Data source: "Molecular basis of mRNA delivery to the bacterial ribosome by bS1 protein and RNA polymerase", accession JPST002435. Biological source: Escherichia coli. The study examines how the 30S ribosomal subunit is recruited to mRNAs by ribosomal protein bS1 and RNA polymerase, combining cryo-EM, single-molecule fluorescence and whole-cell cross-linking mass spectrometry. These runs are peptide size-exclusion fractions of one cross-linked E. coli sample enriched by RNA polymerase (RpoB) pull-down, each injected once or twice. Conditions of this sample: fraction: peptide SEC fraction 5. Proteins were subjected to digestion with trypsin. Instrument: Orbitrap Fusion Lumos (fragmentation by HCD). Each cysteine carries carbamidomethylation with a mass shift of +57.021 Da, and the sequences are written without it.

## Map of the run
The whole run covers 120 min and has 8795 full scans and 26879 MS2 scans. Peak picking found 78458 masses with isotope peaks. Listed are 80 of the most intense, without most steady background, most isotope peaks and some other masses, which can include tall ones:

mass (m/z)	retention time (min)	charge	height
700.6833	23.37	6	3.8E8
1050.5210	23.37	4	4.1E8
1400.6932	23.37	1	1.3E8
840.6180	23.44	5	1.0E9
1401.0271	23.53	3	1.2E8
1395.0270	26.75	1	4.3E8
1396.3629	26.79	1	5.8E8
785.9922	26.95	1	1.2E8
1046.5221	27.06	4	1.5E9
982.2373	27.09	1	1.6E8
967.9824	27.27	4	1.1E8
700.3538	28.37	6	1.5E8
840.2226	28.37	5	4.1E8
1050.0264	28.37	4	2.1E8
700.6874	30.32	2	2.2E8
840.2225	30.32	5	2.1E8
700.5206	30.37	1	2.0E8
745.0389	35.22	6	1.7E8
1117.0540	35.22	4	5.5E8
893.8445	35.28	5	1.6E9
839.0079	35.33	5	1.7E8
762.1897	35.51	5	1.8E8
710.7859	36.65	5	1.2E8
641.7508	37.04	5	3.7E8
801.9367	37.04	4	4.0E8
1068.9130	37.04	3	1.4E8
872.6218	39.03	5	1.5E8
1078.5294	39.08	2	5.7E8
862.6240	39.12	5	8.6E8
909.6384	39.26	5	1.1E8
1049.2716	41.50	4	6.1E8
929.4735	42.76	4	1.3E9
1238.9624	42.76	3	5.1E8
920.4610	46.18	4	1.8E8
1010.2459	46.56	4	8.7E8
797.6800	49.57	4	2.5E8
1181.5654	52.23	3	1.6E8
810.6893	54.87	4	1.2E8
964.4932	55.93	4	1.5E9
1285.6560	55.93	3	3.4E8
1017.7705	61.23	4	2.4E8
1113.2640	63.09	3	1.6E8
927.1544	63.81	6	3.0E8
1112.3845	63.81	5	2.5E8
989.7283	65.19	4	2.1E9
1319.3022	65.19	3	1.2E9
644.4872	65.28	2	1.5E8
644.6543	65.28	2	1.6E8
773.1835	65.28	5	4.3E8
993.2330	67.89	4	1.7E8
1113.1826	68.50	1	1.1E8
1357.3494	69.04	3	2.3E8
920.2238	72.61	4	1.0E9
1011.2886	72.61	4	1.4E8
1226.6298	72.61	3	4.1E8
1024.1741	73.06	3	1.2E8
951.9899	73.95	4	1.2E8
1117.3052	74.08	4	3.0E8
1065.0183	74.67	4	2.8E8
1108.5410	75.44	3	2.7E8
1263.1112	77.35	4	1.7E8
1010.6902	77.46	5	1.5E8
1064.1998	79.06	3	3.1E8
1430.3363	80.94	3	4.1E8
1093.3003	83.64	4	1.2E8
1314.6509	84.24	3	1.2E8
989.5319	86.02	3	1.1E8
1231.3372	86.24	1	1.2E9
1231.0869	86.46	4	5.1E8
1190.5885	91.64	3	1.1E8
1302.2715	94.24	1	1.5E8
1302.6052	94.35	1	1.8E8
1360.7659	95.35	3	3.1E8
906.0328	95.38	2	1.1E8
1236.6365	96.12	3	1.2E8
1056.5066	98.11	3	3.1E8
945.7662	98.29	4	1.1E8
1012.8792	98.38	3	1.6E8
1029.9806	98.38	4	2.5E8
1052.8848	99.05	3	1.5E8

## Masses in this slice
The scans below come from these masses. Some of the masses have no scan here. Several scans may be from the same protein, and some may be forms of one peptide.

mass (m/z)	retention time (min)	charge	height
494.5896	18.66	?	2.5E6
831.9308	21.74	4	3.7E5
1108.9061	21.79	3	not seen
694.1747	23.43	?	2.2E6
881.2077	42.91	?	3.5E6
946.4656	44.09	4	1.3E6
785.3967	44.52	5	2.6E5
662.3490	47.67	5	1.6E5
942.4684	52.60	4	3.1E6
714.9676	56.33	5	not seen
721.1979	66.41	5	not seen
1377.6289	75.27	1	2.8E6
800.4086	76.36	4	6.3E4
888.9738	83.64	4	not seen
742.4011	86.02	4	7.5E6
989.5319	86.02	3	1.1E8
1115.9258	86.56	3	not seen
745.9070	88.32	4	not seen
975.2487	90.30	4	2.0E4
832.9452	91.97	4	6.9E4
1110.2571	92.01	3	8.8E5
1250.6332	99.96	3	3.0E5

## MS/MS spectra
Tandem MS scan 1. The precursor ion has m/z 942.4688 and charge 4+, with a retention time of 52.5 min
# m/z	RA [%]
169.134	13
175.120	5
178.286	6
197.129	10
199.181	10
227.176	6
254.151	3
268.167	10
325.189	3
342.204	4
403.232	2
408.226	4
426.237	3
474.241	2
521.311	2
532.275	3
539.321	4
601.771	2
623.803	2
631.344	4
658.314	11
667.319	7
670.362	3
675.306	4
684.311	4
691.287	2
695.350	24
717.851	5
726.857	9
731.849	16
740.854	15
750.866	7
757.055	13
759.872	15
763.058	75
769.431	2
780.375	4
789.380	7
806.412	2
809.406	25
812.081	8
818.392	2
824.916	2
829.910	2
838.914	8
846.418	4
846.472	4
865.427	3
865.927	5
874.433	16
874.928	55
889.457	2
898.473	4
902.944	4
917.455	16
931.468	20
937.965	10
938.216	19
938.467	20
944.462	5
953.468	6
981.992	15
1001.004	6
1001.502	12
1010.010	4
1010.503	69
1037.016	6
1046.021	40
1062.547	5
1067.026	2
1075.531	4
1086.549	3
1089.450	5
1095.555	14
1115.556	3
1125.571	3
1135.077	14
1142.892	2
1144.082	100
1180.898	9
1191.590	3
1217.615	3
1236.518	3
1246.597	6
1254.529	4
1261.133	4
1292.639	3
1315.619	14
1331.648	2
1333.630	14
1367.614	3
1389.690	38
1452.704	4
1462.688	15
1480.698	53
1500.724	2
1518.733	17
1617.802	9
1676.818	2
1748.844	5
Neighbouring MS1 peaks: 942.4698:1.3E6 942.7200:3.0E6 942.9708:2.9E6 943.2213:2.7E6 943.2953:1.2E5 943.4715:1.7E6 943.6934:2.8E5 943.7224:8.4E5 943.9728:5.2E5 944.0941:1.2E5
Identified fragments: internal-PV-CO at 169.13, y1 at 175.12, internal-PV at 197.13, a2 at 199.18, b2 at 227.18, internal-PVA at 268.17, internal-PVAG at 325.19, b3 at 342.20, y3 at 403.23, internal-PVAGT at 426.24, y4 at 532.28, internal-PVAGTL at 539.32, b11++ at 623.80, y5 at 631.34, b12-H2O++ at 658.31, b12++ at 667.32, y12++ at 695.35, b13-H2O++ at 731.85, b13++ at 740.85, y13-H2O++ at 750.87, y13++ at 759.87, y21+++ at 763.06, b14-H2O++ at 780.38, b14++ at 789.38, y14++ at 809.41, y22+++ at 812.08, b15-H2O++ at 829.91, b15++ at 838.91, b7 at 846.42, y7 at 846.47, b16-H2O++ at 865.43, y15-H2O++ at 865.93, b16++ at 874.43, y15++ at 874.93, a8 at 889.46, b17++ at 902.94, b8 at 917.46, y16++ at 931.47, prec-H2O++++ at 937.97, prec-NH3++++ at 938.22, prec-NH3++++ isotope at 938.47, b18-H2O++ at 944.46, b18++ at 953.47, y17++ at 981.99, b19-H2O++ at 1001.00, y18-H2O++ at 1001.50, b19++ at 1010.01, y18++ at 1010.50, y19-H2O++ at 1037.02, y19++ at 1046.02, y9 at 1062.55, b20++ at 1075.53, y20-H2O++ at 1086.55, y20++ at 1095.56, b10 at 1115.56, y21-H2O++ at 1135.08, y21++ at 1144.08, y32+++ at 1180.90, y10 at 1191.59, y22++ at 1217.62, b11 at 1246.60, y23++ at 1261.13, y11 at 1292.64, b12-H2O at 1315.62, b12 at 1333.63, y12 at 1389.69, y27-NH3++ at 1452.70, b13-H2O at 1462.69, b13 at 1480.70, y13-H2O at 1500.72, y13 at 1518.73, y14 at 1617.80, b15 at 1676.82, y15 at 1748.84
Ranking:
- LIDYGFHAPTMSFPVAGTLMVEPTESESKVELDR (99%)
From: Glycine dehydrogenase (decarboxylating) (gcvP, P33195)

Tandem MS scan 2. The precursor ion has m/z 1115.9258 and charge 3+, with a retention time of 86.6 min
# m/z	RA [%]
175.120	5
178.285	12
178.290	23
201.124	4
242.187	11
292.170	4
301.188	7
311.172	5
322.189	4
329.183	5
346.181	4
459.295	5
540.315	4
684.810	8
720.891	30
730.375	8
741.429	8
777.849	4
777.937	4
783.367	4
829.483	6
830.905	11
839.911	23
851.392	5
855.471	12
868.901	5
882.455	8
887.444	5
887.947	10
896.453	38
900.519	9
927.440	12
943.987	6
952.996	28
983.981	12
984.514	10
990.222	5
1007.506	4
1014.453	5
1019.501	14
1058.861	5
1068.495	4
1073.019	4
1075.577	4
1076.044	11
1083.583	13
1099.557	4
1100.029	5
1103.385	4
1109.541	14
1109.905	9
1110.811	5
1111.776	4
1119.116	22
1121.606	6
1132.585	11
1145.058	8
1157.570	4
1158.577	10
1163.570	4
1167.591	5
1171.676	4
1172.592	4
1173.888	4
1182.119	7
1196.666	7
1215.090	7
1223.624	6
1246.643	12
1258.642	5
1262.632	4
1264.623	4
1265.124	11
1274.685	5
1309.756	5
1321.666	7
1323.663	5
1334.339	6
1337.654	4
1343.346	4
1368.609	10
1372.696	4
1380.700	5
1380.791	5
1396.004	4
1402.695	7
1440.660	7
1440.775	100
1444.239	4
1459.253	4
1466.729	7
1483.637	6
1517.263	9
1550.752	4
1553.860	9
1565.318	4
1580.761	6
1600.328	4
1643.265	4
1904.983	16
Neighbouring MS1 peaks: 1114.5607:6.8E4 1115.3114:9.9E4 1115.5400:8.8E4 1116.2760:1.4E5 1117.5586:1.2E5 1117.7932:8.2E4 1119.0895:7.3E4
Identified fragments: y2-NH3 at 201.12, a3 at 301.19, b3-H2O at 311.17, b3 at 329.18, y5 at 459.30, y15++ at 720.89, y8 at 829.48, b14-H2O++ at 830.91, b14++ at 839.91, b15-H2O++ at 887.44, b15-NH3++ at 887.95, b15++ at 896.45, y9 at 900.52, b16-H2O++ at 943.99, b16++ at 953.00, prec-NH3+++ at 1109.91, b21-H2O++ at 1157.57, y12 at 1171.68, b23++ at 1258.64, y15 at 1440.78, y27++ at 1459.25, b13 at 1550.75, y16 at 1553.86, b16 at 1904.98
Ranking:
- INTVMQM[Oxidation]AFFHLTQILPGDSALAELQGAIAK picked at isotope +1 (45%)
- INTVM[Oxidation]QMAFFHLTQILPGDSALAELQGAIAK picked at isotope +1 (40%)
From: Probable pyruvate-flavodoxin oxidoreductase (ydbK, P52647)

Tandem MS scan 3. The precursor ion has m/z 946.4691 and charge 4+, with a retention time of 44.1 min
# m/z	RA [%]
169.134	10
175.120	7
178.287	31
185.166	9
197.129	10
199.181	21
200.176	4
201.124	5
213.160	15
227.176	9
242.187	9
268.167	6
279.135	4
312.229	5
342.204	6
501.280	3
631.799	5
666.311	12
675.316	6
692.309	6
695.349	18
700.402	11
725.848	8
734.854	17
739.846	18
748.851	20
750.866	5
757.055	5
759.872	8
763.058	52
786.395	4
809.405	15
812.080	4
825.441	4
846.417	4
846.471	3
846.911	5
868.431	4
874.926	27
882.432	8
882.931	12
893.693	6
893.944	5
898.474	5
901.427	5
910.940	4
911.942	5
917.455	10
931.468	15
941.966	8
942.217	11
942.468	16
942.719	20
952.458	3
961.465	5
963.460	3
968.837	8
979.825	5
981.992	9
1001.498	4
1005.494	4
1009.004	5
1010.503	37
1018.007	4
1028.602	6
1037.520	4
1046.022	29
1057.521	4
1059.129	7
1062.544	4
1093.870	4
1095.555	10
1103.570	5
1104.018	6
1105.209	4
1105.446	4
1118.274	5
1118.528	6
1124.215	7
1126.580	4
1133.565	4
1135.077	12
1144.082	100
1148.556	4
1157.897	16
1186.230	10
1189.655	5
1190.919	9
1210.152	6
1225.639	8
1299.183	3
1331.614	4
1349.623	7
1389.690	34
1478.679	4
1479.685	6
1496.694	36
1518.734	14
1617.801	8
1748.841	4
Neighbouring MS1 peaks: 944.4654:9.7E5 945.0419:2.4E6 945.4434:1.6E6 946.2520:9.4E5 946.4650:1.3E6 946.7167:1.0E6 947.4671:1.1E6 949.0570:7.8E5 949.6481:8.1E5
Against scan 1, the neutral mass is about 16.00 Da heavier. Recurring here: that scan's y16++, y17++, y18++, y19++, y20++, y21++, y21+++ and y22+++. Shifted by that mass, divided by the ion's charge: scan 1's b11++ to 631.80, b12 to 1349.62, b12++ to 675.32, b13 to 1496.69, b13++ to 748.85.
Identified fragments: internal-PV-CO at 169.13, y1 at 175.12, internal-PV at 197.13, a2 at 199.18, b2 at 227.18, internal-PVA at 268.17, b3 at 342.20, b11++ at 631.80, b12-H2O++ at 666.31, b12++ at 675.32, y12++ at 695.35, b13-H2O++ at 739.85, b13++ at 748.85, y13-H2O++ at 750.87, y13++ at 759.87, y21+++ at 763.06, y14++ at 809.41, y22+++ at 812.08, b7 at 846.42, y7 at 846.47, b15++ at 846.91, y15++ at 874.93, b16++ at 882.43, b16++ isotope at 882.93, b17++ at 910.94, b8 at 917.46, y16++ at 931.47, prec-H2O++++ at 941.97, prec-NH3++++ at 942.22, prec-NH3++++ isotope at 942.47, prec-NH3++++ 2nd isotope at 942.72, b18-H2O++ at 952.46, b18++ at 961.47, y27+++ at 979.83, y17++ at 981.99, y18-H2O++ at 1001.50, b19-H2O++ at 1009.00, y18++ at 1010.50, b19++ at 1018.01, y19++ at 1046.02, y9 at 1062.54, y20++ at 1095.56, y21-H2O++ at 1135.08, y21++ at 1144.08, y32+++ at 1186.23, b12-H2O at 1331.61, b12 at 1349.62, y12 at 1389.69, b13-H2O at 1478.68, b13-H2O isotope at 1479.69, b13 at 1496.69, y13 at 1518.73, y14 at 1617.80, y15 at 1748.84
Ranking:
- LIDYGFHAPTM[Oxidation]SFPVAGTLMVEPTESESKVELDR (99%)
From: Glycine dehydrogenase (decarboxylating) (gcvP, P33195)

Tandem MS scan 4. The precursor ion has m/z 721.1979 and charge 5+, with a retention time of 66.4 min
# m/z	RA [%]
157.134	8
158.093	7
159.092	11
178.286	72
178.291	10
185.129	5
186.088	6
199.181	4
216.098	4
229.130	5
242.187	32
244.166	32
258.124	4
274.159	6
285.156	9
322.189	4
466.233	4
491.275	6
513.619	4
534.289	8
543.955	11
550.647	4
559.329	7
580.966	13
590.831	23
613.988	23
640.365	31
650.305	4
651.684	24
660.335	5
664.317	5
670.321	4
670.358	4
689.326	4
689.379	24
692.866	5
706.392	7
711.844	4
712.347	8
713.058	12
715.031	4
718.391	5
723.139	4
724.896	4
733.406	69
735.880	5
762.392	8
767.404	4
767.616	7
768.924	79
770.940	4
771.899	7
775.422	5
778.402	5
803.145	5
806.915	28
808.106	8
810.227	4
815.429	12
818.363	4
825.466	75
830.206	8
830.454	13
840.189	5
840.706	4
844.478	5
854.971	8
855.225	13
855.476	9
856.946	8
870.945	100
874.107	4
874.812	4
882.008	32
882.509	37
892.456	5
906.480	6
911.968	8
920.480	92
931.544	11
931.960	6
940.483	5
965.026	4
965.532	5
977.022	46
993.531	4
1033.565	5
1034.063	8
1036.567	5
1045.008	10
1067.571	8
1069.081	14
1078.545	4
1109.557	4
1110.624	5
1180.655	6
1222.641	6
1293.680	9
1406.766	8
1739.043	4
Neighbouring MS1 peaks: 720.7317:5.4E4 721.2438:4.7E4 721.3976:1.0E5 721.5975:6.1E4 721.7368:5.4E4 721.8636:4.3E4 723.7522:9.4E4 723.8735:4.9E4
Identified fragments: internal-IA-CO at 157.13, a2 at 158.09, Imm-W at 159.09, internal-IA at 185.13, b2 at 186.09, y2 at 244.17, internal-AW at 258.12, b3 at 285.16, internal-IAH at 322.19, b9-NH3++ at 466.23, y10++ at 534.29, y15+++ at 550.65, y5 at 559.33, b17+++ at 580.97, y11++ at 590.83, b18+++ at 613.99, y12++ at 640.37, b19+++ at 651.68, b20+++ at 689.38, b21+++ at 713.06, y13-NH3++ at 724.90, y13++ at 733.41, b14++ at 735.88, b15-H2O++ at 762.39, y14++ at 768.92, b16++ at 806.92, b23+++ at 808.11, y15++ at 825.47, b17++ at 870.95, b25+++ at 874.81, y16++ at 882.01, y16++ isotope at 882.51, b18-NH3++ at 911.97, b18++ at 920.48, y17++ at 931.54, b19++ at 977.02, b20++ at 1033.57, b20++ isotope at 1034.06, y10 at 1067.57, b21++ at 1069.08, y11 at 1180.66
Ranking:
- NAVVNEIAHAHNISAAQVLLAWVISHQGVMAIPK (90%)
From: Methylglyoxal reductase YeaE (yeaE, P76234)

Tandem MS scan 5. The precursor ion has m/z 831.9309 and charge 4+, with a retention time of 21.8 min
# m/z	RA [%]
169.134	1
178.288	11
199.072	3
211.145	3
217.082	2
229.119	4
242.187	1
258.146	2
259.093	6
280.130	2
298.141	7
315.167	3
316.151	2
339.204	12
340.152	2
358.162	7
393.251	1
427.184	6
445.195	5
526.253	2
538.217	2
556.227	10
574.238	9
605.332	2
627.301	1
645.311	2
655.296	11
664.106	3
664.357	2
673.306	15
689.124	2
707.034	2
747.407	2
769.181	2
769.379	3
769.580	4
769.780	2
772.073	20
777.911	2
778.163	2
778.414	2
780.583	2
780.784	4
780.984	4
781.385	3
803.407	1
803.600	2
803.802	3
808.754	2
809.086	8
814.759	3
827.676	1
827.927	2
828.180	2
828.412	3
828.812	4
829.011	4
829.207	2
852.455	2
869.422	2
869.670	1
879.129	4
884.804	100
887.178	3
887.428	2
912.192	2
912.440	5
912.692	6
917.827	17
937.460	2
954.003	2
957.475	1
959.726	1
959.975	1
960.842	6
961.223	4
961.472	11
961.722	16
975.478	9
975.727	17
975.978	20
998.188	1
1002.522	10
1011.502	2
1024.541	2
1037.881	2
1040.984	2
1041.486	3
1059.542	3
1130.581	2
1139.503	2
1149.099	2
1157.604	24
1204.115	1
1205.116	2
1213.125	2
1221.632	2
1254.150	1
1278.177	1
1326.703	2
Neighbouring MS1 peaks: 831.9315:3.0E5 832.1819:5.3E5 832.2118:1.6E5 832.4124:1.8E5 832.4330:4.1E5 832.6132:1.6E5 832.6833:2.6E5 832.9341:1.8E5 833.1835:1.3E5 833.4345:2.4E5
Identified fragments: b2-H2O at 199.07, internal-PL at 211.15, b2 at 217.08, internal-VE at 229.12, internal-EE at 259.09, b3-H2O at 298.14, b3 at 316.15, internal-PLQ at 339.20, internal-VEE-H2O at 340.15, internal-VEE at 358.16, y3 at 393.25, b4-H2O at 427.18, b4 at 445.20, b5-H2O at 556.23, b5 at 574.24, y5 at 605.33, a6 at 645.31, b6-H2O at 655.30, b6 at 673.31, y7 at 747.41, y22+++ at 772.07, y29++++ at 777.91, y29++++ isotope at 778.16, y29++++ 2nd isotope at 778.41, y23+++ at 814.76, prec-NH3++++ at 827.68, prec-NH3++++ isotope at 827.93, prec-NH3++++ 2nd isotope at 828.18, y24+++ at 852.46, y25+++ at 884.80, y26+++ at 917.83, y18++ at 954.00, y27+++ at 960.84, y19++ at 1002.52, b9 at 1011.50, y20++ at 1059.54, y11-NH3 at 1130.58, y22-NH3++ at 1149.10, y22++ at 1157.60, y23-NH3++ at 1213.13, y23++ at 1221.63, y24++ at 1278.18, y25++ at 1326.70
Ranking:
- ESVEEVPLQPVNPHSANRPPVVSDAAPDFVK (90%)
From: Probable pyruvate-flavodoxin oxidoreductase (ydbK, P52647)

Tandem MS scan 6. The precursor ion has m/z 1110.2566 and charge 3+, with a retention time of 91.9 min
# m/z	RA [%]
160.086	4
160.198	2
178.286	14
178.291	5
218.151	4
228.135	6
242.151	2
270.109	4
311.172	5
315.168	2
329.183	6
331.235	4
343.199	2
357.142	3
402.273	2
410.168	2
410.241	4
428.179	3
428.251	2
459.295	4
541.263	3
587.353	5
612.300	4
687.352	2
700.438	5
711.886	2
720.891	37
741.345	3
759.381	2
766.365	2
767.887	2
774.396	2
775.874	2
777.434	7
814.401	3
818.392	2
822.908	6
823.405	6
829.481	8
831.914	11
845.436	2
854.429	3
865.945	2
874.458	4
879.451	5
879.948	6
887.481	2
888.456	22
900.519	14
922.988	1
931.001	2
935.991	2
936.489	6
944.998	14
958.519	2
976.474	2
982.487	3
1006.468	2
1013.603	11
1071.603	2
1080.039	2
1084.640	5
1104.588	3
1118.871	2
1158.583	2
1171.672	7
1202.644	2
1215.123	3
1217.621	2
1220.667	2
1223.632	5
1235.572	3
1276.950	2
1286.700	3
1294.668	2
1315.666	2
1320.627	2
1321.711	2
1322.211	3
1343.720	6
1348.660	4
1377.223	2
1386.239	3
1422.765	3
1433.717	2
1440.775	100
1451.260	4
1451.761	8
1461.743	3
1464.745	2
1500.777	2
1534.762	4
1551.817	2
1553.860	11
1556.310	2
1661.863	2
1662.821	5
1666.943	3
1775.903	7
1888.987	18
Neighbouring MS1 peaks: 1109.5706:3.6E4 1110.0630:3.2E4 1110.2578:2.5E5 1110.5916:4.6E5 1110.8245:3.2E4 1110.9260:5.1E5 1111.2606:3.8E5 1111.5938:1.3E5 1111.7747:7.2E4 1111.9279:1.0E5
Identified fragments: y2 at 218.15, b2 at 228.14, internal-QI at 242.15, internal-PGD at 270.11, b3-H2O at 311.17, internal-NTV at 315.17, b3 at 329.18, y3 at 331.24, internal-LTQ at 343.20, internal-PGDS at 357.14, y4 at 402.27, b4-H2O at 410.24, internal-PGDSA at 428.18, b4 at 428.25, y5 at 459.30, internal-PGDSAL at 541.26, y6 at 587.35, b6 at 687.35, y7 at 700.44, y15-H2O++ at 711.89, y15++ at 720.89, b13++ at 767.89, y16++ at 777.43, b7 at 818.39, b14-H2O++ at 822.91, b14-NH3++ at 823.41, y8 at 829.48, b14++ at 831.91, b15-H2O++ at 879.45, b15-NH3++ at 879.95, b15++ at 888.46, y9 at 900.52, b16-H2O++ at 935.99, b16-NH3++ at 936.49, b16++ at 945.00, y10 at 1013.60, y11 at 1084.64, prec-NH3+++ at 1104.59, b21++ at 1158.58, y12 at 1171.67, b22++ at 1215.12, y23++ at 1220.67, y13 at 1286.70, b11 at 1320.63, y25++ at 1321.71, y25++ isotope at 1322.21, y14 at 1343.72, y26-NH3++ at 1377.22, y15-H2O at 1422.77, b12 at 1433.72, y15 at 1440.78, y27++ at 1451.26, y27++ isotope at 1451.76, b13 at 1534.76, y16 at 1553.86, b29++ at 1556.31, b14 at 1662.82, y17 at 1666.94, b15 at 1775.90, b16 at 1888.99
Ranking:
- INTVMQMAFFHLTQILPGDSALAELQGAIAK (99%)
From: Probable pyruvate-flavodoxin oxidoreductase (ydbK, P52647)

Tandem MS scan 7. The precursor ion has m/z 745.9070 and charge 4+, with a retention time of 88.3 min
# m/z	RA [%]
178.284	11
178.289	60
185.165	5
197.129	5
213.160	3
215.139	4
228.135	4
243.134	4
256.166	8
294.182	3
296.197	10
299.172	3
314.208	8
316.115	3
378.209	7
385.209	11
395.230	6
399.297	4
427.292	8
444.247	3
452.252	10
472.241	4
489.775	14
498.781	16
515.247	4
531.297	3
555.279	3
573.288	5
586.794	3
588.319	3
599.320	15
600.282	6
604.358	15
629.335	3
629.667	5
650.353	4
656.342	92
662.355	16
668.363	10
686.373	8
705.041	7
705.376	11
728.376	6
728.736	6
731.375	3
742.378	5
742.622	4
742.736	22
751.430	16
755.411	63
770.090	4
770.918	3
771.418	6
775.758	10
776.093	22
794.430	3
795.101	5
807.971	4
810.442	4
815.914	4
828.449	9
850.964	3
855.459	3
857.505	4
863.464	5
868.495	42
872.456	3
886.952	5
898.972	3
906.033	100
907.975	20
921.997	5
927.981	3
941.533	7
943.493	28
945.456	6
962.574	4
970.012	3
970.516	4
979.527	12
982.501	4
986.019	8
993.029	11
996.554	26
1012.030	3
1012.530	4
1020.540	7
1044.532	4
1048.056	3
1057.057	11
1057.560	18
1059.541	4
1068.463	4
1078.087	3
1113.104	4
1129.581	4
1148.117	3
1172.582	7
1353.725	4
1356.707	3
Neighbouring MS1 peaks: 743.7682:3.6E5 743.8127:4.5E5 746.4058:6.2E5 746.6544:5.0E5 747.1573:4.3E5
Identified fragments: internal-LV-CO at 185.17, internal-TL-H2O at 197.13, internal-LV at 213.16, internal-TL at 215.14, internal-VQ at 228.14, internal-LE at 243.13, b3 at 256.17, y2 at 294.18, internal-AVQ at 299.17, internal-E[Methyl]GD at 316.12, y7++ at 378.21, b4 at 385.21, y3 at 395.23, a5 at 444.25, y4 at 452.25, b5 at 472.24, y9-H2O++ at 489.78, y9++ at 498.78, b6-H2O at 555.28, b6 at 573.29, y5 at 599.32, y6 at 656.34, b7-H2O at 668.36, b7 at 686.37, y7 at 755.41, b9-H2O at 810.44, b9 at 828.45, y8 at 868.50, b18-H2O++ at 898.97, b18++ at 907.98, b10 at 941.53, b19++ at 943.49, y18++ at 970.01, y28+++ at 970.52, y9-NH3 at 979.53, b20++ at 993.03, y9 at 996.55, y19-NH3++ at 1012.03, y19-NH3++ isotope at 1012.53, y19++ at 1020.54, b21-H2O++ at 1048.06, b21++ at 1057.06, b21++ isotope at 1057.56, y22++ at 1148.12, b14-H2O at 1353.73
Ranking:
- AALESTLAAITESLKE[Methyl]GDAVQLVGFGTFK (40%)
- AALESTLAAITE[Methyl]SLKEGDAVQLVGFGTFK (20%)
- AALESTLAAITESLKEGD[Methyl]AVQLVGFGTFK (15%)
- AALESTLAAITESLK[Methyl]EGDAVQLVGFGTFK (10%)
From: DNA-binding protein HU-alpha (hupA, P0ACF2)

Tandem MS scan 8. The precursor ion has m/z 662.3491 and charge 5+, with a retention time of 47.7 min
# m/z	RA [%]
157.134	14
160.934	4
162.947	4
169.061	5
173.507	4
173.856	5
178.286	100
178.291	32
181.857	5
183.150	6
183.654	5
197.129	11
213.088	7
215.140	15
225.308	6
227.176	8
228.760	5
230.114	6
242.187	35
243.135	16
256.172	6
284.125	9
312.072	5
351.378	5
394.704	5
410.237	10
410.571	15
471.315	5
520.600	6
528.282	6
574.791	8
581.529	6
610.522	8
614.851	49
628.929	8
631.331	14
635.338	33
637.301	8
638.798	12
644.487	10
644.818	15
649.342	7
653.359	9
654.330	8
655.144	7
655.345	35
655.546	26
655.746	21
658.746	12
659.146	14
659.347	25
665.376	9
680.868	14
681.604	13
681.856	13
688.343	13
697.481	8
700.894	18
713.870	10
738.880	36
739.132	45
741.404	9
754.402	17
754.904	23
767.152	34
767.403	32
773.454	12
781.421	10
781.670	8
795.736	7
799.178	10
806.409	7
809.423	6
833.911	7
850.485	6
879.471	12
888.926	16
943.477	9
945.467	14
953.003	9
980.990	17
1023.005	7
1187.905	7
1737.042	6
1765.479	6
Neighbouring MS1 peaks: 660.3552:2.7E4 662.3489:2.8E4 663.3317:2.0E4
Identified fragments: a2 at 215.14, b2 at 243.14, y11+++ at 410.24, y11++ at 614.85, prec-H2O^5 at 658.75, y12++ at 665.38, y13++ at 700.89, y6 at 773.45, y16++ at 879.47, b16-H2O++ at 888.93, b17-H2O++ at 945.47, b18-H2O++ at 980.99
Ranking:
- ELLTQMGHLYGHVADELATPSSAILDIERK (60%)
From: Aspartate-semialdehyde dehydrogenase (asd, P0A9R0), if the peptide is right

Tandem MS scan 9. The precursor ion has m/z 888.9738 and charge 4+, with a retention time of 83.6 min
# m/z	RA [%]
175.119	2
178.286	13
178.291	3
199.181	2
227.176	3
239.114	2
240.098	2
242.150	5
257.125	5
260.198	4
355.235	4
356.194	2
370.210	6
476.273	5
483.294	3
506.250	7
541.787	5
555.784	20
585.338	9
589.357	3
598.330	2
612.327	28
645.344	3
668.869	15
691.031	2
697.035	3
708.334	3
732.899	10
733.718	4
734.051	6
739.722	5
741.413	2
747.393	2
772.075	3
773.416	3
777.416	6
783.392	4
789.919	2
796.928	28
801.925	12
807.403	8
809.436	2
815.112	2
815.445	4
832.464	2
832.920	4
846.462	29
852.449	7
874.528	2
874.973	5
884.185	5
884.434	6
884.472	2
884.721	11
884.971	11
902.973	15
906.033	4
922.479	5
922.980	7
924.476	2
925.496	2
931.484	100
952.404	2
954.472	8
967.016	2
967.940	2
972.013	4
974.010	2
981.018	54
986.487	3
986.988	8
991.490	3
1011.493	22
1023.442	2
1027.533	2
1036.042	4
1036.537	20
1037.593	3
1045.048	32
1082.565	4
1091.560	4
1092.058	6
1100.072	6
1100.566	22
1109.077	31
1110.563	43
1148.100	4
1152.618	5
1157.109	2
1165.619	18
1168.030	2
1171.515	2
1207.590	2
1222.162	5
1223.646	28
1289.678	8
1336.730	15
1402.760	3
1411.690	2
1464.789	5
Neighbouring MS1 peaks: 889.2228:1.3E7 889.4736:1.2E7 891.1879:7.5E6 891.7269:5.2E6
Identified fragments: y2 at 260.20, y4 at 476.27, y5 at 589.36, y11++ at 645.34, b6 at 708.33, y8 at 874.53, prec-H2O++++ at 884.47, prec-NH3++++ at 884.72, prec-NH3++++ isotope at 884.97, y17++ at 924.48, y18++ at 974.01, y9 at 1037.59, y10 at 1152.62, y11 at 1289.68, y12 at 1402.76
Ranking:
- VLDHQDIFGVLLQQVGTTGEIHDYTALISELK (90%)
From: a variant or close relative of Glycine dehydrogenase (decarboxylating) (gcvP, P33195)

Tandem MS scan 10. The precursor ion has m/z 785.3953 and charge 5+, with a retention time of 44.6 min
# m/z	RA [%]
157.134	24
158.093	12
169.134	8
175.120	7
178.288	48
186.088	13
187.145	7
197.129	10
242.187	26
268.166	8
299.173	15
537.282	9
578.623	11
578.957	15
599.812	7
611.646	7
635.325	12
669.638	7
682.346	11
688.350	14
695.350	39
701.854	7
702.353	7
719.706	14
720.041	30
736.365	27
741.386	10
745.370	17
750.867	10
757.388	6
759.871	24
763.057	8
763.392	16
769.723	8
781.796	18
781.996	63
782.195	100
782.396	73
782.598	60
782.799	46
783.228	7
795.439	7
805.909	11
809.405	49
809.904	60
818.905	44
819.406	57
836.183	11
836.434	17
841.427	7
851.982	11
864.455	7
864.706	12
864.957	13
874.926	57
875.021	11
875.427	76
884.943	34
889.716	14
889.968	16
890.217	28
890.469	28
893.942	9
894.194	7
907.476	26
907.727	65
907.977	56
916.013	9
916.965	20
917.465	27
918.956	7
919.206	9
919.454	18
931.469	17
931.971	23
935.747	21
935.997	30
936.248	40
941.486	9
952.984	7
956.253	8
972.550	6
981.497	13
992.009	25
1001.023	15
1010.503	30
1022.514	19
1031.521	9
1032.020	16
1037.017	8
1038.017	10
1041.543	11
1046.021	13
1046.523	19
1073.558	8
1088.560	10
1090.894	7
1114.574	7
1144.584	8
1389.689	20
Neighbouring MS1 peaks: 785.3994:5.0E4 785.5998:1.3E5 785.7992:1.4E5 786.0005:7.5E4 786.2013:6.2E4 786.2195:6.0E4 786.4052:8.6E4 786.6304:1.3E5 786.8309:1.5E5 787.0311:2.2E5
Against scan 1, this peptide measures about 156.09 Da heavier. Recurring here: that scan's y12++, y13++, y14++, y15++, y16++, y18++, y19++ and y21+++. Moved by the same mass, divided by the ion's charge: that scan's b8 to 1073.56 (b9 here), b11++ to 701.85 (b12++ here), b12++ to 745.37 (b13++ here), b13++ to 818.91 (b14++ here), b15++ to 916.97 (b16++ here).
Identified fragments: y1-NH3 at 158.09, y1 at 175.12, internal-PVA at 268.17, b9++ at 537.28, b15+++ at 578.62, b15+++ isotope at 578.96, b16+++ at 611.65, b17+++ at 635.33, y12++ at 695.35, b12++ at 701.85, b12++ isotope at 702.35, b13-H2O++ at 736.37, b13++ at 745.37, y13-H2O++ at 750.87, y13++ at 759.87, y21+++ at 763.06, y21+++ isotope at 763.39, prec-H2O^5 at 781.80, prec-NH3^5 at 782.00, prec-NH3^5 isotope at 782.20, prec-NH3^5 2nd isotope at 782.40, prec-NH3^5 3rd isotope at 782.60, y14++ at 809.41, b14-H2O++ at 809.90, b14++ at 818.91, b14++ isotope at 819.41, y15++ at 874.93, y15++ isotope at 875.43, b16++ at 916.97, b16++ isotope at 917.47, y16++ at 931.47, y16++ isotope at 931.97, prec++++ at 981.50, y18++ at 1010.50, b19-H2O++ at 1022.51, b19++ at 1031.52, b19++ isotope at 1032.02, y19-H2O++ at 1037.02, y19++ at 1046.02, y19++ isotope at 1046.52, b9 at 1073.56, b21-H2O++ at 1144.58, y12 at 1389.69
Ranking:
- RLIDYGFHAPTMSFPVAGTLMVEPTESESKVELDR (90%)
From: Glycine dehydrogenase (decarboxylating) (gcvP, P33195)

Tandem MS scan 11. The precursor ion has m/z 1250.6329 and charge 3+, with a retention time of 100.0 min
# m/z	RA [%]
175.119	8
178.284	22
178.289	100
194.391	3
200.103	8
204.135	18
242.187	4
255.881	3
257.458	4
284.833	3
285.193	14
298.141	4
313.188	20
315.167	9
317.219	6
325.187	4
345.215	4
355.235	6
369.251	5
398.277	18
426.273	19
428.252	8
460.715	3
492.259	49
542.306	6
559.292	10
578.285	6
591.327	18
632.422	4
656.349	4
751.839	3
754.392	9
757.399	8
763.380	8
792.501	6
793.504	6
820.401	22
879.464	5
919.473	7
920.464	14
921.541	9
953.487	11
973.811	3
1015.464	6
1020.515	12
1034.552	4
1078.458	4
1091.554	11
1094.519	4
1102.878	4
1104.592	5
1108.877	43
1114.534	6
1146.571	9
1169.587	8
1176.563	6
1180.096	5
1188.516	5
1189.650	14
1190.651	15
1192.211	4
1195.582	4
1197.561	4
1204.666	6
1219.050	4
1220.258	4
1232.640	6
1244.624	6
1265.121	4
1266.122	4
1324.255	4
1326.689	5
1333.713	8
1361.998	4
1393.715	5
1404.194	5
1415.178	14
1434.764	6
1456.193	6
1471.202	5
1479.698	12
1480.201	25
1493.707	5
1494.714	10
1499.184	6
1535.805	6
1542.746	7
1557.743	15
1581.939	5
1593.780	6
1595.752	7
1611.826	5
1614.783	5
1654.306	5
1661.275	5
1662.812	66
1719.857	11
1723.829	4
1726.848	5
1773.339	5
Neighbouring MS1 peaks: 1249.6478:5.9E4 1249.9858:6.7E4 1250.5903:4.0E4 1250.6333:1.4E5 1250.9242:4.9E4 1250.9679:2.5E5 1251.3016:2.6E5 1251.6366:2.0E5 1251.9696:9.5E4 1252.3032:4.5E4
Identified fragments: y1 at 175.12, b3 at 200.10, a4 at 285.19, b4 at 313.19, internal-AGLL at 355.24, a5 at 398.28, b5 at 426.27, b9 at 792.50, b9 isotope at 793.50, b10 at 921.54, y8 at 1015.46, y9 at 1114.53, prec-H2O+++ at 1244.62, y22++ at 1265.12, y11 at 1326.69, y25++ at 1415.18, y26++ at 1479.70, y26++ isotope at 1480.20, y28++ at 1557.74, y14 at 1611.83, y30-NH3++ at 1654.31, y30++ at 1662.81, y15 at 1726.85
Ranking:
- AAGLLPLGVEGENSADW[Dioxidation]IVVDLGDVIVHVMQEESR (35%)
From: Ribosomal silencing factor RsfS (rsfS, P0AAT6), if the peptide is right

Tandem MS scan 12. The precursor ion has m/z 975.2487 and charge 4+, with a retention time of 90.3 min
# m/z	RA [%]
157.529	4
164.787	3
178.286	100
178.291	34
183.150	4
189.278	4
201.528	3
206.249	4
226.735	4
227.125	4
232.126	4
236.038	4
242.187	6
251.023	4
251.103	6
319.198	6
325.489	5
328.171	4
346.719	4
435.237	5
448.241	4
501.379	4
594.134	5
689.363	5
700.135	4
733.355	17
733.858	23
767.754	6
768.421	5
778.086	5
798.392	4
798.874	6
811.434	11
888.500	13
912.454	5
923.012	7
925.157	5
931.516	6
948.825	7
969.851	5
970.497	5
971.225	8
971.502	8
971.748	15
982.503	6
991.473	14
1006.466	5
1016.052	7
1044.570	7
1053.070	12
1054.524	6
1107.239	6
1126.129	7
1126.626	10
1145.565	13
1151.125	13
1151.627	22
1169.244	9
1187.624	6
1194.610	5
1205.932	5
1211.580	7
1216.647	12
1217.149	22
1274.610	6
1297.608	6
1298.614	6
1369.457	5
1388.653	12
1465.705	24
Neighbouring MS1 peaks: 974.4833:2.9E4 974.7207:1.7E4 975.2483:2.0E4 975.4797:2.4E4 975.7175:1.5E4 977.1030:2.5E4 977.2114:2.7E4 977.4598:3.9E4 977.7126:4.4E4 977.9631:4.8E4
Identified fragments: y3 at 319.20, internal-PVM at 328.17, y4 at 448.24, y13++ at 733.36, y13++ isotope at 733.86, b20+++ at 767.75, y14++ at 798.87, b21+++ at 811.43, b16++ at 931.52, prec-H2O++++ at 970.50, b18++ at 1053.07, y9 at 1054.52, b20++ at 1151.13, b20++ isotope at 1151.63, b21++ at 1216.65, b21++ isotope at 1217.15, y11 at 1297.61, y11 isotope at 1298.61, y13 at 1465.71
Ranking:
- TLQHIETLITHFLQVSWGPVMPANESFQMIEATK picked at isotope +1 (55%)
From: NADH-quinone oxidoreductase subunit C/D (nuoC, Q8XCW9), if the peptide is right

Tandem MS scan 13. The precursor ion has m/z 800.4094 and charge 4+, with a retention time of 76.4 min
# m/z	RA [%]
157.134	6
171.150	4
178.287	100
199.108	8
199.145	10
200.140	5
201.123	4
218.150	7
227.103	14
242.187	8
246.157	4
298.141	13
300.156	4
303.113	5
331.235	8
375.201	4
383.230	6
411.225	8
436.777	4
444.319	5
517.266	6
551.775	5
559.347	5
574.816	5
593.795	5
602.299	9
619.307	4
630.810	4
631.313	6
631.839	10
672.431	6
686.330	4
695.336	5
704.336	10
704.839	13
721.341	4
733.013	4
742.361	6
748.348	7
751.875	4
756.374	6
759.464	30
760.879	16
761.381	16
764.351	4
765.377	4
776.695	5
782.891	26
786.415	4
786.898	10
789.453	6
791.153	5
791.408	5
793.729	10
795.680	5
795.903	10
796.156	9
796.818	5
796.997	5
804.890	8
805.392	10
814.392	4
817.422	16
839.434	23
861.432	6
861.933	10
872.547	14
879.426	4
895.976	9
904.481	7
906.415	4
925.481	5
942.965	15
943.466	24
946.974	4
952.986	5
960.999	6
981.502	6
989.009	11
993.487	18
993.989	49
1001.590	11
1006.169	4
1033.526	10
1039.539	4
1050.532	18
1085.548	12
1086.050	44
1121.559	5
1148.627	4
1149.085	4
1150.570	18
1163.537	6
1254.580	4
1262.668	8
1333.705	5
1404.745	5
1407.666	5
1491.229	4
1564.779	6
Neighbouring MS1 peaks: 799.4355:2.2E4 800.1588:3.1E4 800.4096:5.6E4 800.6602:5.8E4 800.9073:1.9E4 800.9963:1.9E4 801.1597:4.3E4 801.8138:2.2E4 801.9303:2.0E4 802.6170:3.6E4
Identified fragments: a2 at 200.14, y2-NH3 at 201.12, y2 at 218.15, y3 at 331.24, b3 at 375.20, y7++ at 411.23, y5 at 559.35, prec-H2O++++ at 795.90, prec-NH3++++ at 796.16, y8-NH3 at 861.43, y18++ at 952.99, b10 at 1050.53, y12 at 1333.71
Ranking:
- INFGVSATYPPFESIGANNEIVGFDIDLAK (65%)
From: ABC transporter arginine-binding protein 1 (artJ, P30860), if the peptide is right

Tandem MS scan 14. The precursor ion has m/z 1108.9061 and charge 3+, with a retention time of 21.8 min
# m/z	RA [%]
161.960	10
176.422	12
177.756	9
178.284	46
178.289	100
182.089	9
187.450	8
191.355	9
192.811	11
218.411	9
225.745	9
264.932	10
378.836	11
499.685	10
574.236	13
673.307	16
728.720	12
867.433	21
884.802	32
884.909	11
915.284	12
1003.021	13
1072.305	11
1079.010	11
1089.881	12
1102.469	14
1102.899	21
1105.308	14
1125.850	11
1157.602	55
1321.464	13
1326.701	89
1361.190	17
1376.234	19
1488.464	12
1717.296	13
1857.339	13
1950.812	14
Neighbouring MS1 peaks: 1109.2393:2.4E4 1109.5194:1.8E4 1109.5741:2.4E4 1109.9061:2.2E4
The same neutral mass as scan 5, in a different charge state and at about the same time. Recurring here: scan 5's b5, b6, y22++ and y25++.
Identified fragments: b5 at 574.24, b6 at 673.31, prec-H2O+++ at 1102.90, y22++ at 1157.60, y25++ at 1326.70, y26++ at 1376.23
Ranking:
- ESVEEVPLQPVNPHSANRPPVVSDAAPDFVK (60%)
From: Probable pyruvate-flavodoxin oxidoreductase (ydbK, P52647), if the peptide is right

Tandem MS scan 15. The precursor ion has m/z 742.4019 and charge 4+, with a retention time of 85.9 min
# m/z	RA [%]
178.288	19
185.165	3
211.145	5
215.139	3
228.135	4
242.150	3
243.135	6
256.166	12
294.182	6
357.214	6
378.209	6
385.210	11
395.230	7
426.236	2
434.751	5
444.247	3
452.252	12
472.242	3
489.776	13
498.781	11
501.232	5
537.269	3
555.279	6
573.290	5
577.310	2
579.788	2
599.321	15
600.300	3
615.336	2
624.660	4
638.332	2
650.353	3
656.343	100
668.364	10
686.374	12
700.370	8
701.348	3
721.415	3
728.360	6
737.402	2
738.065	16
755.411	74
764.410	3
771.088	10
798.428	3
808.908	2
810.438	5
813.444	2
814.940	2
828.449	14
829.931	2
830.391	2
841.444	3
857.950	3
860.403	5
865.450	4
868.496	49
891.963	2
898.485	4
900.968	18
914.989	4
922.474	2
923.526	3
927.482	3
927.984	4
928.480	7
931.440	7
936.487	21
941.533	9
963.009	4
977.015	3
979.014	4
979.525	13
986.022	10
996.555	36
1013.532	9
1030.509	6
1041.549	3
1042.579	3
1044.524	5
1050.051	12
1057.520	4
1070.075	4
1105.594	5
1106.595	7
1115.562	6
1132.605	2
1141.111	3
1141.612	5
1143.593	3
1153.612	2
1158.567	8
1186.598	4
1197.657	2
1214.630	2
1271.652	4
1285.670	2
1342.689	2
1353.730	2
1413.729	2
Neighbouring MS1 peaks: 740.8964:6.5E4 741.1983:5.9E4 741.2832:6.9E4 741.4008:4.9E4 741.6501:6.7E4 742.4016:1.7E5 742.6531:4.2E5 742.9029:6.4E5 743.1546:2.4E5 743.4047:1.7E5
Identified fragments: internal-TL at 215.14, internal-VQ at 228.14, internal-QL at 242.15, internal-LE at 243.14, b3 at 256.17, y2 at 294.18, a4 at 357.21, y7++ at 378.21, b4 at 385.21, y3 at 395.23, y8-NH3++ at 426.24, y8++ at 434.75, a5 at 444.25, y4 at 452.25, b5 at 472.24, y9-H2O++ at 489.78, y9++ at 498.78, b6-H2O at 555.28, b6 at 573.29, y5 at 599.32, y6-H2O at 638.33, y6 at 656.34, b7-H2O at 668.36, b7 at 686.37, y21+++ at 737.40, y7 at 755.41, y15++ at 798.43, b9-H2O at 810.44, b16++ at 814.94, b9 at 828.45, y8 at 868.50, b18-H2O++ at 891.96, y17++ at 898.49, b18++ at 900.97, b10-H2O at 923.53, b19-H2O++ at 927.48, b19-H2O++ isotope at 927.98, b19-H2O++ 2nd isotope at 928.48, b19++ at 936.49, b10 at 941.53, y18++ at 963.01, b20-H2O++ at 977.02, y9-NH3 at 979.53, b20++ at 986.02, y9 at 996.56, y19++ at 1013.53, b11 at 1042.58, b21++ at 1050.05, y20++ at 1070.08, y21++ at 1105.59, b22++ at 1106.60, y22-NH3++ at 1132.61, y22++ at 1141.11, y22++ isotope at 1141.61, b12-H2O at 1153.61, y23++ at 1197.66, b14-H2O at 1353.73
Ranking:
- AALESTLAAITESLKEGDAVQLVGFGTFK (99%)
From: DNA-binding protein HU-alpha (hupA, P0ACF2)

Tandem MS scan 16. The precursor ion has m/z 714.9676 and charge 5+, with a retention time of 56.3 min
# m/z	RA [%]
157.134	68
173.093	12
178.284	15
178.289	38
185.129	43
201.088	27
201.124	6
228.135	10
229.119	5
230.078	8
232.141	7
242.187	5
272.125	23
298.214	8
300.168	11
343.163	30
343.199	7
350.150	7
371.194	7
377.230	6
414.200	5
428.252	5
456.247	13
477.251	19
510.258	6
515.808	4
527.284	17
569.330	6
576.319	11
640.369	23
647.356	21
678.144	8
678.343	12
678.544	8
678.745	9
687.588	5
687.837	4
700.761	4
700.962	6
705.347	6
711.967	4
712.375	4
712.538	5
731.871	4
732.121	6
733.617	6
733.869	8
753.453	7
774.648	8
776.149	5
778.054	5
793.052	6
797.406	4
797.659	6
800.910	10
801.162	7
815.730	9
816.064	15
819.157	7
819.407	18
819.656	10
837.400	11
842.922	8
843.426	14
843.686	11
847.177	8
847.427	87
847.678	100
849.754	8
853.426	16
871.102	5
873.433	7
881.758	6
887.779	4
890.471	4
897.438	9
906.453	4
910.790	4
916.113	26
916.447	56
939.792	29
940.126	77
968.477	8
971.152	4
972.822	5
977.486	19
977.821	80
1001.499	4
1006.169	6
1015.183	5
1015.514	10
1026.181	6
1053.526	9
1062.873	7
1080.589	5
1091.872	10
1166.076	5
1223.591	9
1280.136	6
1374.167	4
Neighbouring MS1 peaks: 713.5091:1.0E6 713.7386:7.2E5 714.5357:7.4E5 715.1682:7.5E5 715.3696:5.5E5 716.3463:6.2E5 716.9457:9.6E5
Identified fragments: a2 at 157.13, b2 at 185.13, y2-NH3 at 201.12, internal-AEA at 272.13, b3 at 298.21, internal-IND at 343.16, internal-AEAV at 371.19, internal-IIND at 456.25, y4 at 477.25, b5-NH3 at 510.26, b5 at 527.28, y5 at 576.32, b6 at 640.37, y6 at 647.36, y32^5 at 678.14, y32^5 isotope at 678.34, y32^5 2nd isotope at 678.54, y32^5 3rd isotope at 678.75, y33^5 at 700.76, y33^5 isotope at 700.96, b7 at 753.45, y23+++ at 816.06, y25+++ at 897.44, y26+++ at 916.45, y27+++ at 940.13, y28+++ at 977.82, y29+++ at 1015.51, y31+++ at 1091.87, y22++ at 1166.08, y23++ at 1223.59, y24++ at 1280.14, y26++ at 1374.17
Ranking:
- AIINDILAGMLDAGHAKVM[Oxidation]EGRAEAVTCAVMQAK (90%)
From: UDP-N-acetylmuramoyl-L-alanyl-D-glutamate--2,6-diaminopimelate ligase (murE, P22188)

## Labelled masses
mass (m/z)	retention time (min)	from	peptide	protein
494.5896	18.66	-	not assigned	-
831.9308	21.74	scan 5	ESVEEVPLQPVNPHSANRPPVVSDAAPDFVK	ydbK
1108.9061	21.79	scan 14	ESVEEVPLQPVNPHSANRPPVVSDAAPDFVK (uncertain)	ydbK, if the peptide is right
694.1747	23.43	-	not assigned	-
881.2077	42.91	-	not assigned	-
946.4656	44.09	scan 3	LIDYGFHAPTM[Oxidation]SFPVAGTLMVEPTESESKVELDR	gcvP
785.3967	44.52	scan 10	RLIDYGFHAPTMSFPVAGTLMVEPTESESKVELDR	gcvP
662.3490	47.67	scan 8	ELLTQMGHLYGHVADELATPSSAILDIERK (uncertain)	asd, if the peptide is right
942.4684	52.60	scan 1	LIDYGFHAPTMSFPVAGTLMVEPTESESKVELDR	gcvP
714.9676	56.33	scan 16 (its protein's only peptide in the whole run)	AIINDILAGMLDAGHAKVM[Oxidation]EGRAEAVTCAVMQAK	murE (rests on one peptide)
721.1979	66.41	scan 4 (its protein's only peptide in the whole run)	NAVVNEIAHAHNISAAQVLLAWVISHQGVMAIPK	yeaE (rests on one peptide)
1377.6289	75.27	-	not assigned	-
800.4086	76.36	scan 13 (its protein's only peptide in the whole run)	INFGVSATYPPFESIGANNEIVGFDIDLAK (uncertain)	artJ, if the peptide is right (rests on one peptide)
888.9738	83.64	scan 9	VLDHQDIFGVLLQQVGTTGEIHDYTALISELK	a variant or close relative of gcvP
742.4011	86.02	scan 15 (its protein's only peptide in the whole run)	AALESTLAAITESLKEGDAVQLVGFGTFK	hupA (rests on one peptide)
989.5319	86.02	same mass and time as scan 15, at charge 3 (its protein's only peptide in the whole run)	AALESTLAAITESLKEGDAVQLVGFGTFK	hupA (rests on one peptide)
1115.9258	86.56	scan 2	INTVMQM[Oxidation]AFFHLTQILPGDSALAELQGAIAK picked at isotope +1 (site uncertain)	ydbK
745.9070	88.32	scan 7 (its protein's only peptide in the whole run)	AALESTLAAITESLKE[Methyl]GDAVQLVGFGTFK (site uncertain)	hupA (rests on one peptide)
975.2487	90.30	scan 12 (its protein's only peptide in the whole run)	TLQHIETLITHFLQVSWGPVMPANESFQMIEATK picked at isotope +1 (uncertain)	nuoC, if the peptide is right (rests on one peptide)
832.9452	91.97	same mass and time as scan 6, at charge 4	INTVMQMAFFHLTQILPGDSALAELQGAIAK	ydbK
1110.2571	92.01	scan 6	INTVMQMAFFHLTQILPGDSALAELQGAIAK	ydbK
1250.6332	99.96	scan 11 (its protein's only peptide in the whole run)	AAGLLPLGVEGENSADW[Dioxidation]IVVDLGDVIVHVMQEESR (only a guess)	rsfS, if the peptide is right (rests on one peptide)

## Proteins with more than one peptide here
- Scans 1, 3, 9 and 10: 3 peptides of Glycine dehydrogenase (decarboxylating) (gcvP, P33195) or of its close relatives.
- Scans 2, 5 and 6: 2 peptides of Probable pyruvate-flavodoxin oxidoreductase (ydbK, P52647). These scans cover residues 558-588 and 610-640 of its 1174 residues. Scan 14 may belong here too.